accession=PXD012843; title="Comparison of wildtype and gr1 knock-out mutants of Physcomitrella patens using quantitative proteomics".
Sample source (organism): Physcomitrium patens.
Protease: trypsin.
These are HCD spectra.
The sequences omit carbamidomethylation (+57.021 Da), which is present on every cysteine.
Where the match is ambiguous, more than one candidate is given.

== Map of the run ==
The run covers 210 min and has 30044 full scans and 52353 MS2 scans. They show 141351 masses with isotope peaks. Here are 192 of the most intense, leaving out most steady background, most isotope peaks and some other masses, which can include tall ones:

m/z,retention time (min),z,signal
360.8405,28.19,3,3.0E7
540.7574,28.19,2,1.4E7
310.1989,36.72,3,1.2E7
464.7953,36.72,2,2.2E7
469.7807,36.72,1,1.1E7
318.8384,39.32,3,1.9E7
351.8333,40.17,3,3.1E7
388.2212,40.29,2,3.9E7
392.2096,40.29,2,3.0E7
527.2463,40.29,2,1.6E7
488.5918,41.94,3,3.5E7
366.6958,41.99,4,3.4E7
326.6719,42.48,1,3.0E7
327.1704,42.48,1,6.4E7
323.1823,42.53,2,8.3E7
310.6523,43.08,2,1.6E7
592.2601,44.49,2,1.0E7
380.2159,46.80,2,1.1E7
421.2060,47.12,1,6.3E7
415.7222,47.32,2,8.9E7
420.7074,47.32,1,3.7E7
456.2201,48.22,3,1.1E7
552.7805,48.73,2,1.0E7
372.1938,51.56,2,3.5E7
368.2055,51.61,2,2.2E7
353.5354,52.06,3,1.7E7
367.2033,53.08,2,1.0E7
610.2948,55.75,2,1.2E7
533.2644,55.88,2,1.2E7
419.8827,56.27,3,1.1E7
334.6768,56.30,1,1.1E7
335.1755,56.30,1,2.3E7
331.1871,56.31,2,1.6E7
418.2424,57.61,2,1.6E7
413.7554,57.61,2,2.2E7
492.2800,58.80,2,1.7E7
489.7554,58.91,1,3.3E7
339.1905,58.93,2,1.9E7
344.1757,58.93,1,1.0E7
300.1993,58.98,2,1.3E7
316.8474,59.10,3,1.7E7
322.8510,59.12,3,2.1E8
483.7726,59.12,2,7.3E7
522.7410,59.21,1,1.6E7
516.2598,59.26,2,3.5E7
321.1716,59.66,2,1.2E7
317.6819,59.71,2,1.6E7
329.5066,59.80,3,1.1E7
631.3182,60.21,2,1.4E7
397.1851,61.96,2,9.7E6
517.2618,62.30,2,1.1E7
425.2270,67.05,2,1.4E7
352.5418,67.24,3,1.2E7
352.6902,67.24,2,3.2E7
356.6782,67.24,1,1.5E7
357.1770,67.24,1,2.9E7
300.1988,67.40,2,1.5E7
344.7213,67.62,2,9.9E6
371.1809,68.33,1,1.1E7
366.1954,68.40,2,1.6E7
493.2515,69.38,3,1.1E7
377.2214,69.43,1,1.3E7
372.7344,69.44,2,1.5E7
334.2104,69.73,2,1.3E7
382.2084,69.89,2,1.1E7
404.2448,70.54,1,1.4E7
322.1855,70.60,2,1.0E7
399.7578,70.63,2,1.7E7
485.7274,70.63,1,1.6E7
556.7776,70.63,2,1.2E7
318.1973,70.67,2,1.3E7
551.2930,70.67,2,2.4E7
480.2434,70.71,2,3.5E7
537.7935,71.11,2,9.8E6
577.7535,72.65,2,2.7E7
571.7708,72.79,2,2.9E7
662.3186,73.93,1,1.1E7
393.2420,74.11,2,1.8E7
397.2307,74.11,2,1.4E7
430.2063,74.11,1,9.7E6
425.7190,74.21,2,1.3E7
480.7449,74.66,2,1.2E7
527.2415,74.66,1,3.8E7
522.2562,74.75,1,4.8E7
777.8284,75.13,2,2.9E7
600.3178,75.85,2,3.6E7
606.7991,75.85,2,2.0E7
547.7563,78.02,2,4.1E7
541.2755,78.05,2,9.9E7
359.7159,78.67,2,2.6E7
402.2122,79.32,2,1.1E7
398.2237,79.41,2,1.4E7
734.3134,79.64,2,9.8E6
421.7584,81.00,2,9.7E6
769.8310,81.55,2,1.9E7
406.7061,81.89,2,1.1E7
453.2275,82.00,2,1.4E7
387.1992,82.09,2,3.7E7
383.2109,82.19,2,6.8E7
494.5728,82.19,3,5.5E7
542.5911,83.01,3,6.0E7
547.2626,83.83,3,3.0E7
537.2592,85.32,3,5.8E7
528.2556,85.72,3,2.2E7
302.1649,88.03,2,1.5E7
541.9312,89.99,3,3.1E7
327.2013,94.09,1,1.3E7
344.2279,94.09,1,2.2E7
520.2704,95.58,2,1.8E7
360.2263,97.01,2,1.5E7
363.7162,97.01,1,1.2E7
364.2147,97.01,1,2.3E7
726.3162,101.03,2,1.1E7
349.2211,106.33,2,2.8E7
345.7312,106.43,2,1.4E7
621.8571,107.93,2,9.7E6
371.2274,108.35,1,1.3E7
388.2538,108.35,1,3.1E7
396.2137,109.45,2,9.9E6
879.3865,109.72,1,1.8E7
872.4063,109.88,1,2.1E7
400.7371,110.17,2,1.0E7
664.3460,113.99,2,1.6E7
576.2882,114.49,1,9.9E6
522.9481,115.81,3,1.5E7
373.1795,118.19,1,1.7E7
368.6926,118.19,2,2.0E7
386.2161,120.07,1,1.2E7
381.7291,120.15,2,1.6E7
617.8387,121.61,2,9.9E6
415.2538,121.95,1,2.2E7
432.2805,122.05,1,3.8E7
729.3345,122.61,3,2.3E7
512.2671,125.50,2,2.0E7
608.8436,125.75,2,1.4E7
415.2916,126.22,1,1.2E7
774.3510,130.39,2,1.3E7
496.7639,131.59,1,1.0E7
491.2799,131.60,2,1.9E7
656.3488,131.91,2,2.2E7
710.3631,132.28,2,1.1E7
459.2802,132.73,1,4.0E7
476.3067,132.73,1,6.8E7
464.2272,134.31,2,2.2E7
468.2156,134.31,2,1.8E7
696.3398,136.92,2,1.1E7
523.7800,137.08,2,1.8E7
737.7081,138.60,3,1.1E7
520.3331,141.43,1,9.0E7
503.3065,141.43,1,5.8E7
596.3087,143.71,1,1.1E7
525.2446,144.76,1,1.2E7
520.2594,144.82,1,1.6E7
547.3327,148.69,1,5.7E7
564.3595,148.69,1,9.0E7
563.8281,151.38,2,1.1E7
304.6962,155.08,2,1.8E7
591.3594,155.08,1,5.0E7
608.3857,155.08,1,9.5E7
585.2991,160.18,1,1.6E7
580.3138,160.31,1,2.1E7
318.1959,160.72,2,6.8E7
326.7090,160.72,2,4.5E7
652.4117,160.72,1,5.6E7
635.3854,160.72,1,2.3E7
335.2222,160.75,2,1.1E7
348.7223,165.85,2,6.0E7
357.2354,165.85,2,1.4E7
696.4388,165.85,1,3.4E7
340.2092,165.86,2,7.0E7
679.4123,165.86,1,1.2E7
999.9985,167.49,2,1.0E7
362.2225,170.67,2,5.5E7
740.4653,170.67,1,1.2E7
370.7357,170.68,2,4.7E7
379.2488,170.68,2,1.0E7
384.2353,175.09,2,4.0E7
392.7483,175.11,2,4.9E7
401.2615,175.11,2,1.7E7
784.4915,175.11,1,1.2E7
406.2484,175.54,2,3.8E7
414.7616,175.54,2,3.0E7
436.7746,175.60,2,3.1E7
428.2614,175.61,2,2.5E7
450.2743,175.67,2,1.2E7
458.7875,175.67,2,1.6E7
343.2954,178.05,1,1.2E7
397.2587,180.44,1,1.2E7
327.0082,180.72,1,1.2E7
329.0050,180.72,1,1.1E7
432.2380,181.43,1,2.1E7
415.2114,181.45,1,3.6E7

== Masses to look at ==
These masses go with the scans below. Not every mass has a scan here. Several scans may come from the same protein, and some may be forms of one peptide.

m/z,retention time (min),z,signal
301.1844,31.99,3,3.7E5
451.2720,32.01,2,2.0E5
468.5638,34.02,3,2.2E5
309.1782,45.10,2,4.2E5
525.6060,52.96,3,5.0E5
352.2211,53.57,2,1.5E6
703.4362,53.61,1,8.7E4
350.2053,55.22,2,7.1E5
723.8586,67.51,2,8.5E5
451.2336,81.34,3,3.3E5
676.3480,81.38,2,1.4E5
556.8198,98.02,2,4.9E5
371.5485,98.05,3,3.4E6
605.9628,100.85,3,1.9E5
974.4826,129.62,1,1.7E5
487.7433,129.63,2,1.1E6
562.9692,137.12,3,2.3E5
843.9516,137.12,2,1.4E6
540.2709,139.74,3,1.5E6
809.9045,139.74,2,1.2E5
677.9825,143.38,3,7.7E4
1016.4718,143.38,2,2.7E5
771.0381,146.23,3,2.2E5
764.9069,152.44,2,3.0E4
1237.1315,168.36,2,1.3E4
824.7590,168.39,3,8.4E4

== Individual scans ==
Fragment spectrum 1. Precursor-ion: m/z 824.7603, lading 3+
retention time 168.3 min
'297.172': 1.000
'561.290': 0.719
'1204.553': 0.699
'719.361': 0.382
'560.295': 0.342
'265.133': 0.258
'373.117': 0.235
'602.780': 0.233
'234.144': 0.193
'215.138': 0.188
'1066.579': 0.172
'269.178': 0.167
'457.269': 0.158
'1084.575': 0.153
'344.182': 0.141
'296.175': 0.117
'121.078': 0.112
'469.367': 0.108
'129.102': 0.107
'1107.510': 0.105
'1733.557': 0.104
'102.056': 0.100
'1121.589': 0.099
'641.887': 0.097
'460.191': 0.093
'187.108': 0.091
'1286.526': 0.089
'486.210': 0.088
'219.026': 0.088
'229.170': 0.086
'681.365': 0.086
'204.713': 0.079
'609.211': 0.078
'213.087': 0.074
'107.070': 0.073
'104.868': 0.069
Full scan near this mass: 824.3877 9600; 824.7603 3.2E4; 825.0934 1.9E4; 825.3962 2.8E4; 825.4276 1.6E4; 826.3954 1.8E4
Candidates, best first: {"LTELLGQTVELAPDCIGAEVESK": "90%"}
What each peak is: 102.056 E immonium | 129.102 y1-H2O | 215.138 b2 | 234.144 y2 | 344.182 b3 | 373.117 internal PDC | 457.269 b4 | 602.780 y11++ | 719.361 y7 | 1066.579 b10-H2O | 1084.575 b10 | 1107.510 y10 | 1204.553 y11

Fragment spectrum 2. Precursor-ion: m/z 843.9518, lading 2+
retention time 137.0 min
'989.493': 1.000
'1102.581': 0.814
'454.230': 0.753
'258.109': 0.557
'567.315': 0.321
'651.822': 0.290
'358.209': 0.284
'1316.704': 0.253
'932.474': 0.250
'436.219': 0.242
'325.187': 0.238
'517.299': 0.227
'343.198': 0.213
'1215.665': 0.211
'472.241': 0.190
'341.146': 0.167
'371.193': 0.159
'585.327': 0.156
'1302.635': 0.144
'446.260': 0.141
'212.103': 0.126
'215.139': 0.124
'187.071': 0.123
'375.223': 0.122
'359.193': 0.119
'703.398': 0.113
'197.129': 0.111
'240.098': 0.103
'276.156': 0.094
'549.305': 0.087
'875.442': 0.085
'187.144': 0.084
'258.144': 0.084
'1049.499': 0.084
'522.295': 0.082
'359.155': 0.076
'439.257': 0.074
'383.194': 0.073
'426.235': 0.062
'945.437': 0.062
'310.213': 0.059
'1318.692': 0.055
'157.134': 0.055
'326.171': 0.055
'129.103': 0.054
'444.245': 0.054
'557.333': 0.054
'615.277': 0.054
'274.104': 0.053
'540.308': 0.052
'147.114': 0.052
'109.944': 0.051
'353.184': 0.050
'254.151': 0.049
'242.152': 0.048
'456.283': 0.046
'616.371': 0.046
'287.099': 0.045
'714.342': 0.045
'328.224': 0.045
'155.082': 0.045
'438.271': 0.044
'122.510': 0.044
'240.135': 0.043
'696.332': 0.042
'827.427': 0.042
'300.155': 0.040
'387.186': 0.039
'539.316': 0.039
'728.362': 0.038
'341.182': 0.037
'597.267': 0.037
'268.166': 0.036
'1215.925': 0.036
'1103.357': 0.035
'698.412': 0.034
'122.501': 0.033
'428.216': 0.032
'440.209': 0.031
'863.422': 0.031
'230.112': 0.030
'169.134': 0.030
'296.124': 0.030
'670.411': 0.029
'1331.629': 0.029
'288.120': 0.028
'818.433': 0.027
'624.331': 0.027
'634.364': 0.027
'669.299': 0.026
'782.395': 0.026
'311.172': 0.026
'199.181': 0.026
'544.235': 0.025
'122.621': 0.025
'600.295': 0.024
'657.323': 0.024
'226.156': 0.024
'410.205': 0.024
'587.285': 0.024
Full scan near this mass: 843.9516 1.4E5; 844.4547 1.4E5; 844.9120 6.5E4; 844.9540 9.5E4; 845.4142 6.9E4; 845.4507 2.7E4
Candidates, best first: {"EGAITIIGGGDSVAAVEK": "99%"}
What each peak is: 129.103 y1-H2O | 147.114 y1 | 187.071 b2 | 187.144 internal IT-CO | 197.129 internal IT-H2O | 215.139 internal IT | 230.112 a3 | 240.098 b3-H2O | 242.152 internal GAI | 258.109 b3 | 258.144 y2-H2O | 276.156 y2 | 287.099 internal GGGD | 300.155 internal AVE | 310.213 internal ITI-H2O | 328.224 internal ITI | 343.198 a4 | 353.184 b4-H2O | 359.155 internal GDSV | 371.193 b4 | 375.223 y3 | 444.245 a5 | 446.260 y4 | 454.230 b5-H2O | 472.241 b5 | 517.299 y5 | 557.333 a6 | 567.315 b6-H2O | 585.327 b6 | 616.371 y6 | 670.411 a7 | 698.412 b7 | 703.398 y7 | 818.433 y8 | 875.442 y9 | 932.474 y10 | 989.493 y11 | 1102.581 y12 | 1215.665 y13 | 1316.704 y14

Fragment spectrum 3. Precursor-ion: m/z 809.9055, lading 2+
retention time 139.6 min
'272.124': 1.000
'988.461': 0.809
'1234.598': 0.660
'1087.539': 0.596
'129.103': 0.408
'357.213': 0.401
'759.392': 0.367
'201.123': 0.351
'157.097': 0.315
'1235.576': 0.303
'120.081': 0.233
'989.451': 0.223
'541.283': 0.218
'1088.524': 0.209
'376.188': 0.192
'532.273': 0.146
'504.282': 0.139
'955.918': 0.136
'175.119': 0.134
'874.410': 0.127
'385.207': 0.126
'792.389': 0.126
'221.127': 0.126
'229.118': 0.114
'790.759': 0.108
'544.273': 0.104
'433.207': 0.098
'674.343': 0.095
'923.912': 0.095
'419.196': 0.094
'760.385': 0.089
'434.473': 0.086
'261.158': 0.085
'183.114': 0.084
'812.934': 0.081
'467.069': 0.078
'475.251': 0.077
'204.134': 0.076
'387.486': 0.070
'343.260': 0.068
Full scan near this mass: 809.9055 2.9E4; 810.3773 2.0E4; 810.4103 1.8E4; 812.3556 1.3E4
Candidates, best first: {"GVDIFVNDAFGTAHR": "99%"}
What each peak is: 120.081 F immonium | 129.103 a2 | 157.097 b2 | 175.119 y1 | 201.123 internal DI-CO | 229.118 internal DI | 261.158 internal IF | 272.124 b3 | 357.213 a4 | 376.188 internal DIF | 385.207 b4 | 504.282 a5 | 532.273 b5 | 541.283 y5 | 544.273 y10++ | 674.343 y12++ | 759.392 y7 | 874.410 y8 | 988.461 y9 | 1087.539 y10 | 1234.598 y11

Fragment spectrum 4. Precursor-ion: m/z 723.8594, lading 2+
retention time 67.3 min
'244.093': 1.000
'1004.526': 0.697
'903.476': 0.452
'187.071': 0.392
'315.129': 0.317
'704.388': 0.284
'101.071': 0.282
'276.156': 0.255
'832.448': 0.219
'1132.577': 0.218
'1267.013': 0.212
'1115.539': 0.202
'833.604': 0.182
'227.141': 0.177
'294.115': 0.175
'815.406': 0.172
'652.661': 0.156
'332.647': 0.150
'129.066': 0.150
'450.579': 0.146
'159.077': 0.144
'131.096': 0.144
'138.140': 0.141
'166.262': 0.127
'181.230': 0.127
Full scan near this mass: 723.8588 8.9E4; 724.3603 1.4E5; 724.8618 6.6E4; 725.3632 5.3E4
Candidates, best first: {"DAGAQTAQVETVEK": "99%"}
What each peak is: 101.071 Q immonium | 129.066 internal AG | 159.077 a2 | 187.071 b2 | 244.093 b3 | 276.156 y2 | 315.129 b4 | 704.388 y6 | 815.406 y7-NH3 | 832.448 y7 | 903.476 y8 | 1004.526 y9 | 1115.539 y10-NH3 | 1132.577 y10

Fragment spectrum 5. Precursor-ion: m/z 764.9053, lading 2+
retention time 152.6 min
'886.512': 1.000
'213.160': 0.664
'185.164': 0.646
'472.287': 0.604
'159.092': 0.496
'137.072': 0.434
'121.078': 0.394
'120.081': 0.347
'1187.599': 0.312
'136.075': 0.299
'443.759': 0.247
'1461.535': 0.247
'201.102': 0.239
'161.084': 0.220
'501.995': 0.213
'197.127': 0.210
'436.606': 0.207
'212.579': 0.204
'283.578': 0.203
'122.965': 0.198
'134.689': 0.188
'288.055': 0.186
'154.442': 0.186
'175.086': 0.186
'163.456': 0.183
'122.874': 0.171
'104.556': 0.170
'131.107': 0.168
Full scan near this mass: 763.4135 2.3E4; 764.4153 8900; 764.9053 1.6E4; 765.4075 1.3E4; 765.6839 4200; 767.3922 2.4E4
Candidates, best first: {"VLEEGDPFGLPTVR": "90%"}
What each peak is: 120.081 F immonium | 185.164 a2 | 213.160 b2 | 443.759 y8++ | 472.287 y4 | 886.512 y8 | 1187.599 y11

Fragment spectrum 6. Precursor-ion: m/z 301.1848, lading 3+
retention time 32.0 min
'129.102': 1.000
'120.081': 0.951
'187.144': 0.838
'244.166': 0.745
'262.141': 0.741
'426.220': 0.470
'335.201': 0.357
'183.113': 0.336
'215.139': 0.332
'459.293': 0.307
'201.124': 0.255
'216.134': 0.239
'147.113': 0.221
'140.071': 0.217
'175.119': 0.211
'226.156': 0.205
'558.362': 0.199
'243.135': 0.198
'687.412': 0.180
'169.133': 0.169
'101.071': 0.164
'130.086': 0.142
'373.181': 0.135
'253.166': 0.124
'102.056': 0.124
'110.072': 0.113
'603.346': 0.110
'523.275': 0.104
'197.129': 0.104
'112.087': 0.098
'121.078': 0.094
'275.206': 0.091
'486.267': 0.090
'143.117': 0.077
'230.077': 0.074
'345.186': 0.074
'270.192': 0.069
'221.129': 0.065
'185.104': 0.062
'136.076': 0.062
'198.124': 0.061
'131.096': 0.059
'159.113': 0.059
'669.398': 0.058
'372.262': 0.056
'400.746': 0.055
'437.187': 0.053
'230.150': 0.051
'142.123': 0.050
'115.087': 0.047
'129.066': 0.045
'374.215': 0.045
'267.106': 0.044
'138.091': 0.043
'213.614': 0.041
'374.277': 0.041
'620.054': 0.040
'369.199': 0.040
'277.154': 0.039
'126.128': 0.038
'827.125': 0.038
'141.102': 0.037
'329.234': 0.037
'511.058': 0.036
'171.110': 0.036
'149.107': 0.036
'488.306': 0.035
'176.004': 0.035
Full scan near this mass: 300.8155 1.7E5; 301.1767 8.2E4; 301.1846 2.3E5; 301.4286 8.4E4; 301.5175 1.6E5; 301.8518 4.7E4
Candidates, best first: {"TIEVSKPK": "99%"}
What each peak is: 102.056 E immonium | 129.102 y1-H2O | 130.086 y1-NH3 | 147.113 y1 | 187.144 a2 | 197.129 b2-H2O | 215.139 b2 | 226.156 y2-H2O | 230.150 y4++ | 244.166 y2 | 335.201 y6-H2O++ | 372.262 y3 | 400.746 y7++ | 459.293 y4 | 558.362 y5 | 669.398 y6-H2O | 687.412 y6

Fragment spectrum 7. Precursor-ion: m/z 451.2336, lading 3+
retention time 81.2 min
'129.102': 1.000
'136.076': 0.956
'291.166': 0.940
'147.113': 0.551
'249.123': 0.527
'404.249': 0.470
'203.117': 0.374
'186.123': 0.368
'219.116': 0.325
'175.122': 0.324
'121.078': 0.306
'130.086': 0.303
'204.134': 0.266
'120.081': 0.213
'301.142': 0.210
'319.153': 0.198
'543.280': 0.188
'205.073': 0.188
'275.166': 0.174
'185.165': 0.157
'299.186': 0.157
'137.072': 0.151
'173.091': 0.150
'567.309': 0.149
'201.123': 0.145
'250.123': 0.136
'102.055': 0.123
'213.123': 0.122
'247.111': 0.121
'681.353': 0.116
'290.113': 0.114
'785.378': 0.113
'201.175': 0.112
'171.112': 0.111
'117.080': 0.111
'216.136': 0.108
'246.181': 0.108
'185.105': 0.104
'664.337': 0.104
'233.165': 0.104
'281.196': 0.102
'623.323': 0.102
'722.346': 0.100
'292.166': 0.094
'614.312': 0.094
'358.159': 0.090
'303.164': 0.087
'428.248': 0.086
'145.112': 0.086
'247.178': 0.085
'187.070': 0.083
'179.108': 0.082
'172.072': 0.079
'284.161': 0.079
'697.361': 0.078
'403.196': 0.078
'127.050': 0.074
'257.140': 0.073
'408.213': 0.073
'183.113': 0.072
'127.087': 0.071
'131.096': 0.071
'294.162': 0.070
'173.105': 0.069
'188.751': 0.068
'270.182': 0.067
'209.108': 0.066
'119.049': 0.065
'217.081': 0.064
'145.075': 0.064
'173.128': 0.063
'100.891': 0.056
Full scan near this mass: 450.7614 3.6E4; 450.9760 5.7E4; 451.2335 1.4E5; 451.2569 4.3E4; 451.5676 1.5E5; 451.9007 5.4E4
Candidates, best first: {"GKLEDAGNYLSGK": "99%"}
What each peak is: 102.055 E immonium | 129.102 y1-H2O | 130.086 y1-NH3 | 136.076 Y immonium | 147.113 y1 | 186.123 b2 | 204.134 y2 | 281.196 b3-H2O | 284.161 y5++ | 291.166 y3 | 358.159 internal LED | 404.249 y4 | 428.248 b4 | 543.280 b5 | 567.309 y5 | 614.312 b6 | 664.337 y6-NH3 | 681.353 y6 | 785.378 b8

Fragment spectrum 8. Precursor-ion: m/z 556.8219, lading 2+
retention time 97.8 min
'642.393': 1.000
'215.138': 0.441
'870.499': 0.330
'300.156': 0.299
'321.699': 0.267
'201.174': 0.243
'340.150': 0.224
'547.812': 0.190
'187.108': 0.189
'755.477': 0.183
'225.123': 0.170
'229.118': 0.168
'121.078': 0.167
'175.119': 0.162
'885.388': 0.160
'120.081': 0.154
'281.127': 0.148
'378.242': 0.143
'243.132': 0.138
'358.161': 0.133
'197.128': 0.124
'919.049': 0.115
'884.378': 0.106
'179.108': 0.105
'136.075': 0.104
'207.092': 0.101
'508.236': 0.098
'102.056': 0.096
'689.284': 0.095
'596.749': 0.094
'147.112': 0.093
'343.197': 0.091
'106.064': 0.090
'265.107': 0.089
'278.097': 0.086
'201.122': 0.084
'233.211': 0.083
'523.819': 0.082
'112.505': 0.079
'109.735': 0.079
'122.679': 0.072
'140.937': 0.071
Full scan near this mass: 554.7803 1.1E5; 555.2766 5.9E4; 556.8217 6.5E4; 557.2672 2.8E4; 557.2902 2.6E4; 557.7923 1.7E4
Candidates, best first: {"ELDLPLKER": "95%"}
What each peak is: 102.056 a1 | 175.119 y1 | 201.122 internal LD-CO | 215.138 a2 | 225.123 b2-H2O | 229.118 internal LD | 243.132 b2 | 321.699 y5++ | 340.150 b3-H2O | 358.161 b3 | 378.242 y6++ | 547.812 parent-H2O++ | 642.393 y5 | 755.477 y6 | 870.499 y7

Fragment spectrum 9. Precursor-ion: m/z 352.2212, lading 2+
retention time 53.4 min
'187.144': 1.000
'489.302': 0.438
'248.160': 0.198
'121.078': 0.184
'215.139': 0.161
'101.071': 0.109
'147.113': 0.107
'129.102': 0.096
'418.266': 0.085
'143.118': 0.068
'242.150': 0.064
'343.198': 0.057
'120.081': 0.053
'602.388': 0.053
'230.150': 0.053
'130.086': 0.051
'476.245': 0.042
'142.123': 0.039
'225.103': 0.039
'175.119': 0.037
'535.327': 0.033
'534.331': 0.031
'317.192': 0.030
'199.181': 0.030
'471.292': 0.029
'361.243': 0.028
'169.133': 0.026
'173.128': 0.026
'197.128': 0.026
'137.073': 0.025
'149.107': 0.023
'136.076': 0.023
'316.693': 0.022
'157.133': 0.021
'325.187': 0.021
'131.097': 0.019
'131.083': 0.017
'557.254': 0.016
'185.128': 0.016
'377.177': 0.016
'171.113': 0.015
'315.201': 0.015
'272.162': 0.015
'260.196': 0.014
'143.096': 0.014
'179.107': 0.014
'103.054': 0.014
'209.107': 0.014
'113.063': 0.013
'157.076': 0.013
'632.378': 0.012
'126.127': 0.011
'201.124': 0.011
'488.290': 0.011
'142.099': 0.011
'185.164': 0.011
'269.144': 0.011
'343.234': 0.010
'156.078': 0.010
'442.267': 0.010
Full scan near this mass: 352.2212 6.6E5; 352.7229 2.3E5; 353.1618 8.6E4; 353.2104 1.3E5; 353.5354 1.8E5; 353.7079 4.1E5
Candidates, best first: {"TLAGLTK": "99%"}
What each peak is: 129.102 y1-H2O | 130.086 y1-NH3 | 143.118 internal GL-CO | 147.113 y1 | 157.133 internal LA-CO | 171.113 internal GL | 185.128 internal LA | 187.144 a2 | 197.128 b2-H2O | 201.124 y4-NH3++ | 215.139 b2 | 230.150 y2-H2O | 242.150 internal LAG | 248.160 y2 | 272.162 internal GLT | 315.201 a4 | 325.187 b4-H2O | 343.198 b4 | 343.234 y3-H2O | 361.243 y3 | 418.266 y4 | 471.292 y5-H2O | 489.302 y5 | 602.388 y6

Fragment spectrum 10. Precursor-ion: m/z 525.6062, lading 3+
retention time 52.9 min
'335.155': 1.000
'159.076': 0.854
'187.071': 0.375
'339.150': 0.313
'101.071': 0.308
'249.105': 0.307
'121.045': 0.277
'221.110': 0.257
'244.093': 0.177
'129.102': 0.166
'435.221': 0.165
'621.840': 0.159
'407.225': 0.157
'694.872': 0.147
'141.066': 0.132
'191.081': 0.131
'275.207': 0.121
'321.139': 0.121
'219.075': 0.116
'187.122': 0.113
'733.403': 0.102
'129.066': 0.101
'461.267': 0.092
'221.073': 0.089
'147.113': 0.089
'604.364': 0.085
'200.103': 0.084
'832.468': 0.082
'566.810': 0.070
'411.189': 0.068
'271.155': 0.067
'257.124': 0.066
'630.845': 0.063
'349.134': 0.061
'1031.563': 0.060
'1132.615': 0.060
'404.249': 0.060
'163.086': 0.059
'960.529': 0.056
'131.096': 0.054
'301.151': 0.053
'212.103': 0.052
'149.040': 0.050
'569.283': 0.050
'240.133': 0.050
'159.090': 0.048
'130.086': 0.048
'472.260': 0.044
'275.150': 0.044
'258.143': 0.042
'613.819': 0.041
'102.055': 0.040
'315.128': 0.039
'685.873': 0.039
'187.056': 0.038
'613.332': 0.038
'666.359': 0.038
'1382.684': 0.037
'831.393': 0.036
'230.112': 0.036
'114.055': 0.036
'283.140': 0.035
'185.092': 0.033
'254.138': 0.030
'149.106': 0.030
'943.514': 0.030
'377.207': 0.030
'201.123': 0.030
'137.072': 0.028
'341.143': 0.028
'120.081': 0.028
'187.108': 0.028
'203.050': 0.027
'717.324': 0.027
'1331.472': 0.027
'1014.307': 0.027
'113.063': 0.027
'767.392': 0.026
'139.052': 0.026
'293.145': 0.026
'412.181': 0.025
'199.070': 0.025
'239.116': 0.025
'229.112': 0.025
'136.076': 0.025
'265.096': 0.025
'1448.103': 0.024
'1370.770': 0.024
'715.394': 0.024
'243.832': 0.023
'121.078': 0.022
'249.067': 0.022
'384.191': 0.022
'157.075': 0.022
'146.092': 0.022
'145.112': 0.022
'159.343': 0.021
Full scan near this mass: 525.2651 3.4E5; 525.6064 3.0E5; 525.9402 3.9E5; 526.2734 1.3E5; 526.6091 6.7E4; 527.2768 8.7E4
Against scan 4, the neutral mass is about 128.09 Da heavier. Recurring here: that scan's b2, b3 and b4. Shifted by that mass: scan 4's y2 to 404.249 (y3 here), y6 to 832.468 (y7 here), y7 to 960.529 (y8 here), y8 to 1031.563 (y9 here), y9 to 1132.615 (y10 here).
Candidates, best first: {"DAGAQTAQVETVEKK": "99%"}
What each peak is: 101.071 Q immonium | 102.055 E immonium | 129.102 y1-H2O | 130.086 y1-NH3 | 147.113 y1 | 159.076 a2 | 187.071 b2 | 200.103 internal AGA | 244.093 b3 | 257.124 internal GAQ | 275.207 y2 | 283.140 internal AQT-H2O | 301.151 internal AQT | 315.128 b4 | 404.249 y3 | 472.260 y8-NH3++ | 566.810 y10++ | 604.364 y5 | 621.840 y11-H2O++ | 630.845 y11++ | 666.359 y12++ | 685.873 y13-H2O++ | 694.872 y13++ | 715.394 y6-H2O | 733.403 y6 | 832.468 y7 | 943.514 y8-NH3 | 960.529 y8 | 1031.563 y9 | 1132.615 y10

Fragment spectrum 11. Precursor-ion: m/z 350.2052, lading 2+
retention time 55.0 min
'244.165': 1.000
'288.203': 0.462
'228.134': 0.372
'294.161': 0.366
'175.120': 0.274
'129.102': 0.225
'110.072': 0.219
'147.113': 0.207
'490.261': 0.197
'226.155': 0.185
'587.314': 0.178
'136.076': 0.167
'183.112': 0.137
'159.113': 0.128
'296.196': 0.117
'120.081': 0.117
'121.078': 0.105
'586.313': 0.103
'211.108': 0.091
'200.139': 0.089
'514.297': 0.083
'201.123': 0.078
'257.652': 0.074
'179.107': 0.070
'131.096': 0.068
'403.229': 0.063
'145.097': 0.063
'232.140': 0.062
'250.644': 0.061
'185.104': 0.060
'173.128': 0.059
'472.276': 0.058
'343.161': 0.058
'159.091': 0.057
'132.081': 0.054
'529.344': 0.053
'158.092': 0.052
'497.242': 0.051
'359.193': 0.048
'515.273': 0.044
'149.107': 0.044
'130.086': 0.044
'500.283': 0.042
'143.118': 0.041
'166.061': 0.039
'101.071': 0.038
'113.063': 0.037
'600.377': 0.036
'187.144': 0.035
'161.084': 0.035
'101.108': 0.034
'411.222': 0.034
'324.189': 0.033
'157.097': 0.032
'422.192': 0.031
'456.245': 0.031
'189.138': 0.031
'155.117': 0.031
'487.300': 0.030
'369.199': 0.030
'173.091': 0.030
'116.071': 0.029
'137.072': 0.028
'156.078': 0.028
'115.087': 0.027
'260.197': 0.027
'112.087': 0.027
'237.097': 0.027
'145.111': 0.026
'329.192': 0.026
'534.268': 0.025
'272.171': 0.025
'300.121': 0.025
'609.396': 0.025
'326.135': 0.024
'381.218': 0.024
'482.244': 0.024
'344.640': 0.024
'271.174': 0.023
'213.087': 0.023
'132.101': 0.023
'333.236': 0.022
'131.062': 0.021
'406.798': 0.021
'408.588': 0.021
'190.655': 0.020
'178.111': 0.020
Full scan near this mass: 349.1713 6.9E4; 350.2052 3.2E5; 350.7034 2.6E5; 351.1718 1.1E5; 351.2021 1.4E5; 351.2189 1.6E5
Candidates, best first: {"LAVGDPK": "50%", "LGDGIPK": "20%"}
The fragments do not clearly separate these candidates.
What each peak is (top candidate): 101.108 K immonium | 129.102 y1-H2O | 130.086 y1-NH3 | 147.113 y1 | 226.155 y2-H2O | 228.134 internal AVG | 244.165 y2 | 343.161 internal AVGD | 359.193 y3 | 456.245 b5 | 515.273 y5 | 586.313 y6

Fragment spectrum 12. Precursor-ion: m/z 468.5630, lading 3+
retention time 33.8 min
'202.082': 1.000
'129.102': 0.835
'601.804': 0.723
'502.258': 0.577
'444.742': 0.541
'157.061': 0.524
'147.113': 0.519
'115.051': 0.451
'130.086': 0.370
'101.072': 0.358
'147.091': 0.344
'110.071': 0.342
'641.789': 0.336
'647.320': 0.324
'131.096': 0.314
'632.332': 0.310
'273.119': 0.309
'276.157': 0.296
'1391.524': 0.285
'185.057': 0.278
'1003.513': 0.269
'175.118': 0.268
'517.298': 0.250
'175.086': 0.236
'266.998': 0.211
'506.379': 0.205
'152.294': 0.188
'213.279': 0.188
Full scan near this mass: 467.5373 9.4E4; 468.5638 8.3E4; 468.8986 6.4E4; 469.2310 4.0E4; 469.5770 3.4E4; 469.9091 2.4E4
Candidates, best first: {"SNAQDAGKDLQEK": "99%"}
What each peak is: 101.072 Q immonium | 129.102 y1-H2O | 130.086 y1-NH3 | 147.113 y1 | 185.057 b2-NH3 | 202.082 b2 | 273.119 b3 | 276.157 y2 | 444.742 y8++ | 502.258 y9++ | 517.298 y4 | 601.804 y11++ | 632.332 y5 | 1003.513 y9

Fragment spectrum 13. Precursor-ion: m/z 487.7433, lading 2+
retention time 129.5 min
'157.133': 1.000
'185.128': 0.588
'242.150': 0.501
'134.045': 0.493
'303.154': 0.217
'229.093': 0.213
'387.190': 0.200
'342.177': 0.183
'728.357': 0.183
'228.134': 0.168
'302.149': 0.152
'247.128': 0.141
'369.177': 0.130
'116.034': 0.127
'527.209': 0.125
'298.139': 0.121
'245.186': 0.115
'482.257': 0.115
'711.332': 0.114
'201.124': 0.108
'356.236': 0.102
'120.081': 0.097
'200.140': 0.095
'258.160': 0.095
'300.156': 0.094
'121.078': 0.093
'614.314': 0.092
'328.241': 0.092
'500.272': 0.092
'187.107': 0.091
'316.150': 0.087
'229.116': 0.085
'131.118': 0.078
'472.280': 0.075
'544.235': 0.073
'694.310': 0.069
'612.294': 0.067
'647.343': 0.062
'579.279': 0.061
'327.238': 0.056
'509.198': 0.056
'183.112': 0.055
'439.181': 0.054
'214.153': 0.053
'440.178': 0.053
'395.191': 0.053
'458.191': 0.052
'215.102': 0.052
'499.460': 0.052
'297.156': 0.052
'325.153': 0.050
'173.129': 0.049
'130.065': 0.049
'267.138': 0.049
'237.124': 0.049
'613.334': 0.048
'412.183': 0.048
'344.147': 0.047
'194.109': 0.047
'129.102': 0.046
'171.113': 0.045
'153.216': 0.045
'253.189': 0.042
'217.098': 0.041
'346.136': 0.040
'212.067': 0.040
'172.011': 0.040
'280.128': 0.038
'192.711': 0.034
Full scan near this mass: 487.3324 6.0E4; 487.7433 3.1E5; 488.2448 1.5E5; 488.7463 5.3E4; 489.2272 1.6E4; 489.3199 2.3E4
Candidates, best first: {"ALDSLNNLD": "99%"}
What each peak is: 116.034 y1-H2O | 134.045 y1 | 157.133 a2 | 173.129 internal SL-CO | 183.112 internal SL-H2O | 185.128 b2 | 200.140 internal LN-CO | 201.124 internal SL | 228.134 internal LN | 229.093 internal NN | 229.116 y2-H2O | 247.128 y2 | 298.139 internal LDS-H2O | 300.156 b3 | 316.150 internal LDS | 342.177 internal LNN | 344.147 y3-NH3 | 369.177 b4-H2O | 387.190 b4 | 458.191 y4-NH3 | 472.280 a5 | 482.257 b5-H2O | 500.272 b5 | 614.314 b6 | 711.332 b7-NH3 | 728.357 b7

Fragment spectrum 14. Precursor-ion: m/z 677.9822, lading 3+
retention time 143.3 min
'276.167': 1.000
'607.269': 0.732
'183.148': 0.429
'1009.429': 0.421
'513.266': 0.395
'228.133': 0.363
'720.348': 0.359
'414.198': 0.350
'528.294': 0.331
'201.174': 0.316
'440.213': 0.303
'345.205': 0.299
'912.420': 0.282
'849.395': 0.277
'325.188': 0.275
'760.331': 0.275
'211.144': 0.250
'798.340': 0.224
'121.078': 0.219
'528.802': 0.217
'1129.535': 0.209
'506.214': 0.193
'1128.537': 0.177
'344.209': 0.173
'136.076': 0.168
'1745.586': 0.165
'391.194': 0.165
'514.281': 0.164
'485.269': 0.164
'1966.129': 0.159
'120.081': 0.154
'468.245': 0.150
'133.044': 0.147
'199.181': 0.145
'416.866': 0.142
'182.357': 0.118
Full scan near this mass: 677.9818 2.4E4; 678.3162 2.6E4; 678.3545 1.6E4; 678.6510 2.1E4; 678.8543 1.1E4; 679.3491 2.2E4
Candidates, best first: {"ADLNVPLNDACEITDDTR": "99%"}
What each peak is: 133.044 C(cam) immonium | 183.148 internal PL-CO | 211.144 internal PL | 228.133 internal LN | 276.167 y2 | 325.188 internal PLN | 391.194 y3 | 414.198 b4 | 440.213 internal PLND | 485.269 a5 | 506.214 y4 | 513.266 b5 | 607.269 y5 | 720.348 y6 | 760.331 y13++ | 849.395 y7 | 1009.429 y8

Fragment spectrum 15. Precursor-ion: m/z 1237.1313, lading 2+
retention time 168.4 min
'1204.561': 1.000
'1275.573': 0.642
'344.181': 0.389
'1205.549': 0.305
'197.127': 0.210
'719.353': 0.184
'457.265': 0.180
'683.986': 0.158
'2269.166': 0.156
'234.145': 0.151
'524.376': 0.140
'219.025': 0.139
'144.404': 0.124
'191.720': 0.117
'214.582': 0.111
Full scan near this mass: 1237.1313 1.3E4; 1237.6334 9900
Candidates, best first: {"LTELLGQTVELAPDCIGAEVESK isolated at M+1": "85%"}
What each peak is: 197.127 b2-H2O | 234.145 y2 | 344.181 b3 | 457.265 b4 | 719.353 y7 | 1204.561 y11 | 1275.573 y12

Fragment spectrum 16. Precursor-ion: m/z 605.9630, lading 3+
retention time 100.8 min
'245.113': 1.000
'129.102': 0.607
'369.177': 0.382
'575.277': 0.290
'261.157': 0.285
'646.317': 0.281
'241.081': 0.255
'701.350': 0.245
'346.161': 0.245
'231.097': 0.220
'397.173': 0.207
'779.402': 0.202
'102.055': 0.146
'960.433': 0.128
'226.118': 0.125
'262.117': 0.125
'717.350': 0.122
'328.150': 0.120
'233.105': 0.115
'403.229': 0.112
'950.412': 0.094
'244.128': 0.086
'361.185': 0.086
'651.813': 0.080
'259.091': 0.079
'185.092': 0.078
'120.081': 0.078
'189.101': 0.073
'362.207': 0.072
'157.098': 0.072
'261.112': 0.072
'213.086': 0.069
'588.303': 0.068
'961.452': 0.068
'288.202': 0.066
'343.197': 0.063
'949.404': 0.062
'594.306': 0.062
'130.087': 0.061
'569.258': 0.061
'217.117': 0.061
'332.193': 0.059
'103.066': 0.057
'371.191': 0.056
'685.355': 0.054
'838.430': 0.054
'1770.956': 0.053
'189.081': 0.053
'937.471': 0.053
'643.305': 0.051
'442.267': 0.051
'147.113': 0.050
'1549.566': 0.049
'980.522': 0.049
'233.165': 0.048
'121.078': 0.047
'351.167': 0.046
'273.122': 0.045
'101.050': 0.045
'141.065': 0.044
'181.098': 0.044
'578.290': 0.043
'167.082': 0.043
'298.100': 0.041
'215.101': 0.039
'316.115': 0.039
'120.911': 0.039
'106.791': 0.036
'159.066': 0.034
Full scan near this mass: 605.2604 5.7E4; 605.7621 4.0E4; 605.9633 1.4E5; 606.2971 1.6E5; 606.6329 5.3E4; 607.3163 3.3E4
Candidates, best first: {"EEGVVDKVENAAGDAANK": "99%"}
What each peak is: 102.055 a1 | 129.102 y1-H2O | 130.087 y1-NH3 | 147.113 y1 | 231.097 a2 | 241.081 b2-H2O | 244.128 y2-NH3 | 259.091 b2 | 261.157 y2 | 298.100 b3-H2O | 316.115 b3 | 332.193 y3 | 343.197 internal VDK | 371.191 internal GVVD | 397.173 b4-H2O | 403.229 y4 | 442.267 internal VVDK | 575.277 y6 | 594.306 y12++ | 643.305 y13-NH3++ | 646.317 y7 | 651.813 y13++ | 701.350 y14++ | 717.350 y8 | 779.402 y16++ | 838.430 b8-H2O | 960.433 y10

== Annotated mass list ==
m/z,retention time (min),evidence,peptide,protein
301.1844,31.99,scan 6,TIEVSKPK,Uncharacterized protein (A9T876)
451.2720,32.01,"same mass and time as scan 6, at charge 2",TIEVSKPK,Uncharacterized protein (A9T876)
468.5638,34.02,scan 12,SNAQDAGKDLQEK,Uncharacterized protein (A0A2K1KWK7)
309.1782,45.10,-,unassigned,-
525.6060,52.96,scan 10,DAGAQTAQVETVEKK,Phosphoglycerate kinase (A9TC11)
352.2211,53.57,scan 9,TLAGLTK,Phosphoglycerate kinase (A9TC11)
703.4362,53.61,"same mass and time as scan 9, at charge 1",TLAGLTK,Phosphoglycerate kinase (A9TC11)
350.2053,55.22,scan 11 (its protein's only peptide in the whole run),LAVGDPK (uncertain),"Cytochrome P450 (A0A7I4E7Y5), if the peptide is right (rests on one peptide)"
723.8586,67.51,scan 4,DAGAQTAQVETVEK,Phosphoglycerate kinase (A9TC11)
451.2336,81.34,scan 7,GKLEDAGNYLSGK,Uncharacterized protein (A0A2K1KWK7)
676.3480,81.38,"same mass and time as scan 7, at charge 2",GKLEDAGNYLSGK,Uncharacterized protein (A0A2K1KWK7)
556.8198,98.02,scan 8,ELDLPLKER,Uncharacterized protein (A9T876)
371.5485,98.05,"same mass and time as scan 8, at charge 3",ELDLPLKER,Uncharacterized protein (A9T876)
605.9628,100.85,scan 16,EEGVVDKVENAAGDAANK,Uncharacterized protein (A0A2K1KWK7)
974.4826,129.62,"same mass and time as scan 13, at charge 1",ALDSLNNLD,Uncharacterized protein (A9T876)
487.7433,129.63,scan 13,ALDSLNNLD,Uncharacterized protein (A9T876)
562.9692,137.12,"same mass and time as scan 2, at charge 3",EGAITIIGGGDSVAAVEK,Phosphoglycerate kinase (A9TC11)
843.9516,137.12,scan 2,EGAITIIGGGDSVAAVEK,Phosphoglycerate kinase (A9TC11)
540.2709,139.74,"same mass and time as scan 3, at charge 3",GVDIFVNDAFGTAHR,Phosphoglycerate kinase (A9TC11)
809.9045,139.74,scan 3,GVDIFVNDAFGTAHR,Phosphoglycerate kinase (A9TC11)
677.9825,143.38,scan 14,ADLNVPLNDACEITDDTR,Phosphoglycerate kinase (A9TC11)
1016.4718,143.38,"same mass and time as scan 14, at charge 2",ADLNVPLNDACEITDDTR,Phosphoglycerate kinase (A9TC11)
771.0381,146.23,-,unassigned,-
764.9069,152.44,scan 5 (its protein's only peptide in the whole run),VLEEGDPFGLPTVR,Phosphoglycerate kinase (A0A2K1JZ44) (rests on one peptide)
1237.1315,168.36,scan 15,LTELLGQTVELAPDCIGAEVESK isolated at M+1,Phosphoglycerate kinase (A9TC11)
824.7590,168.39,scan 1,LTELLGQTVELAPDCIGAEVESK,Phosphoglycerate kinase (A9TC11)

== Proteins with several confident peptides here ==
- Scans 1, 2, 3, 4, 9, 10, 14 and 15: 7 peptides of Phosphoglycerate kinase (LOC112281452, A9TC11). These scans cover residues 63-77, 97-114, 158-180, 215-229 and 416-440 of its 475 residues.
- Scans 6, 8 and 13: 3 peptides of Uncharacterized protein (LOC112290888, A9T876). These scans cover residues 104-112, 166-173 and 186-194 of its 223 residues.
- Scans 7, 12 and 16: 3 peptides of Uncharacterized protein (LOC112279820, A0A2K1KWK7). These scans cover residues 61-78, 99-111 and 186-198 of its 226 residues.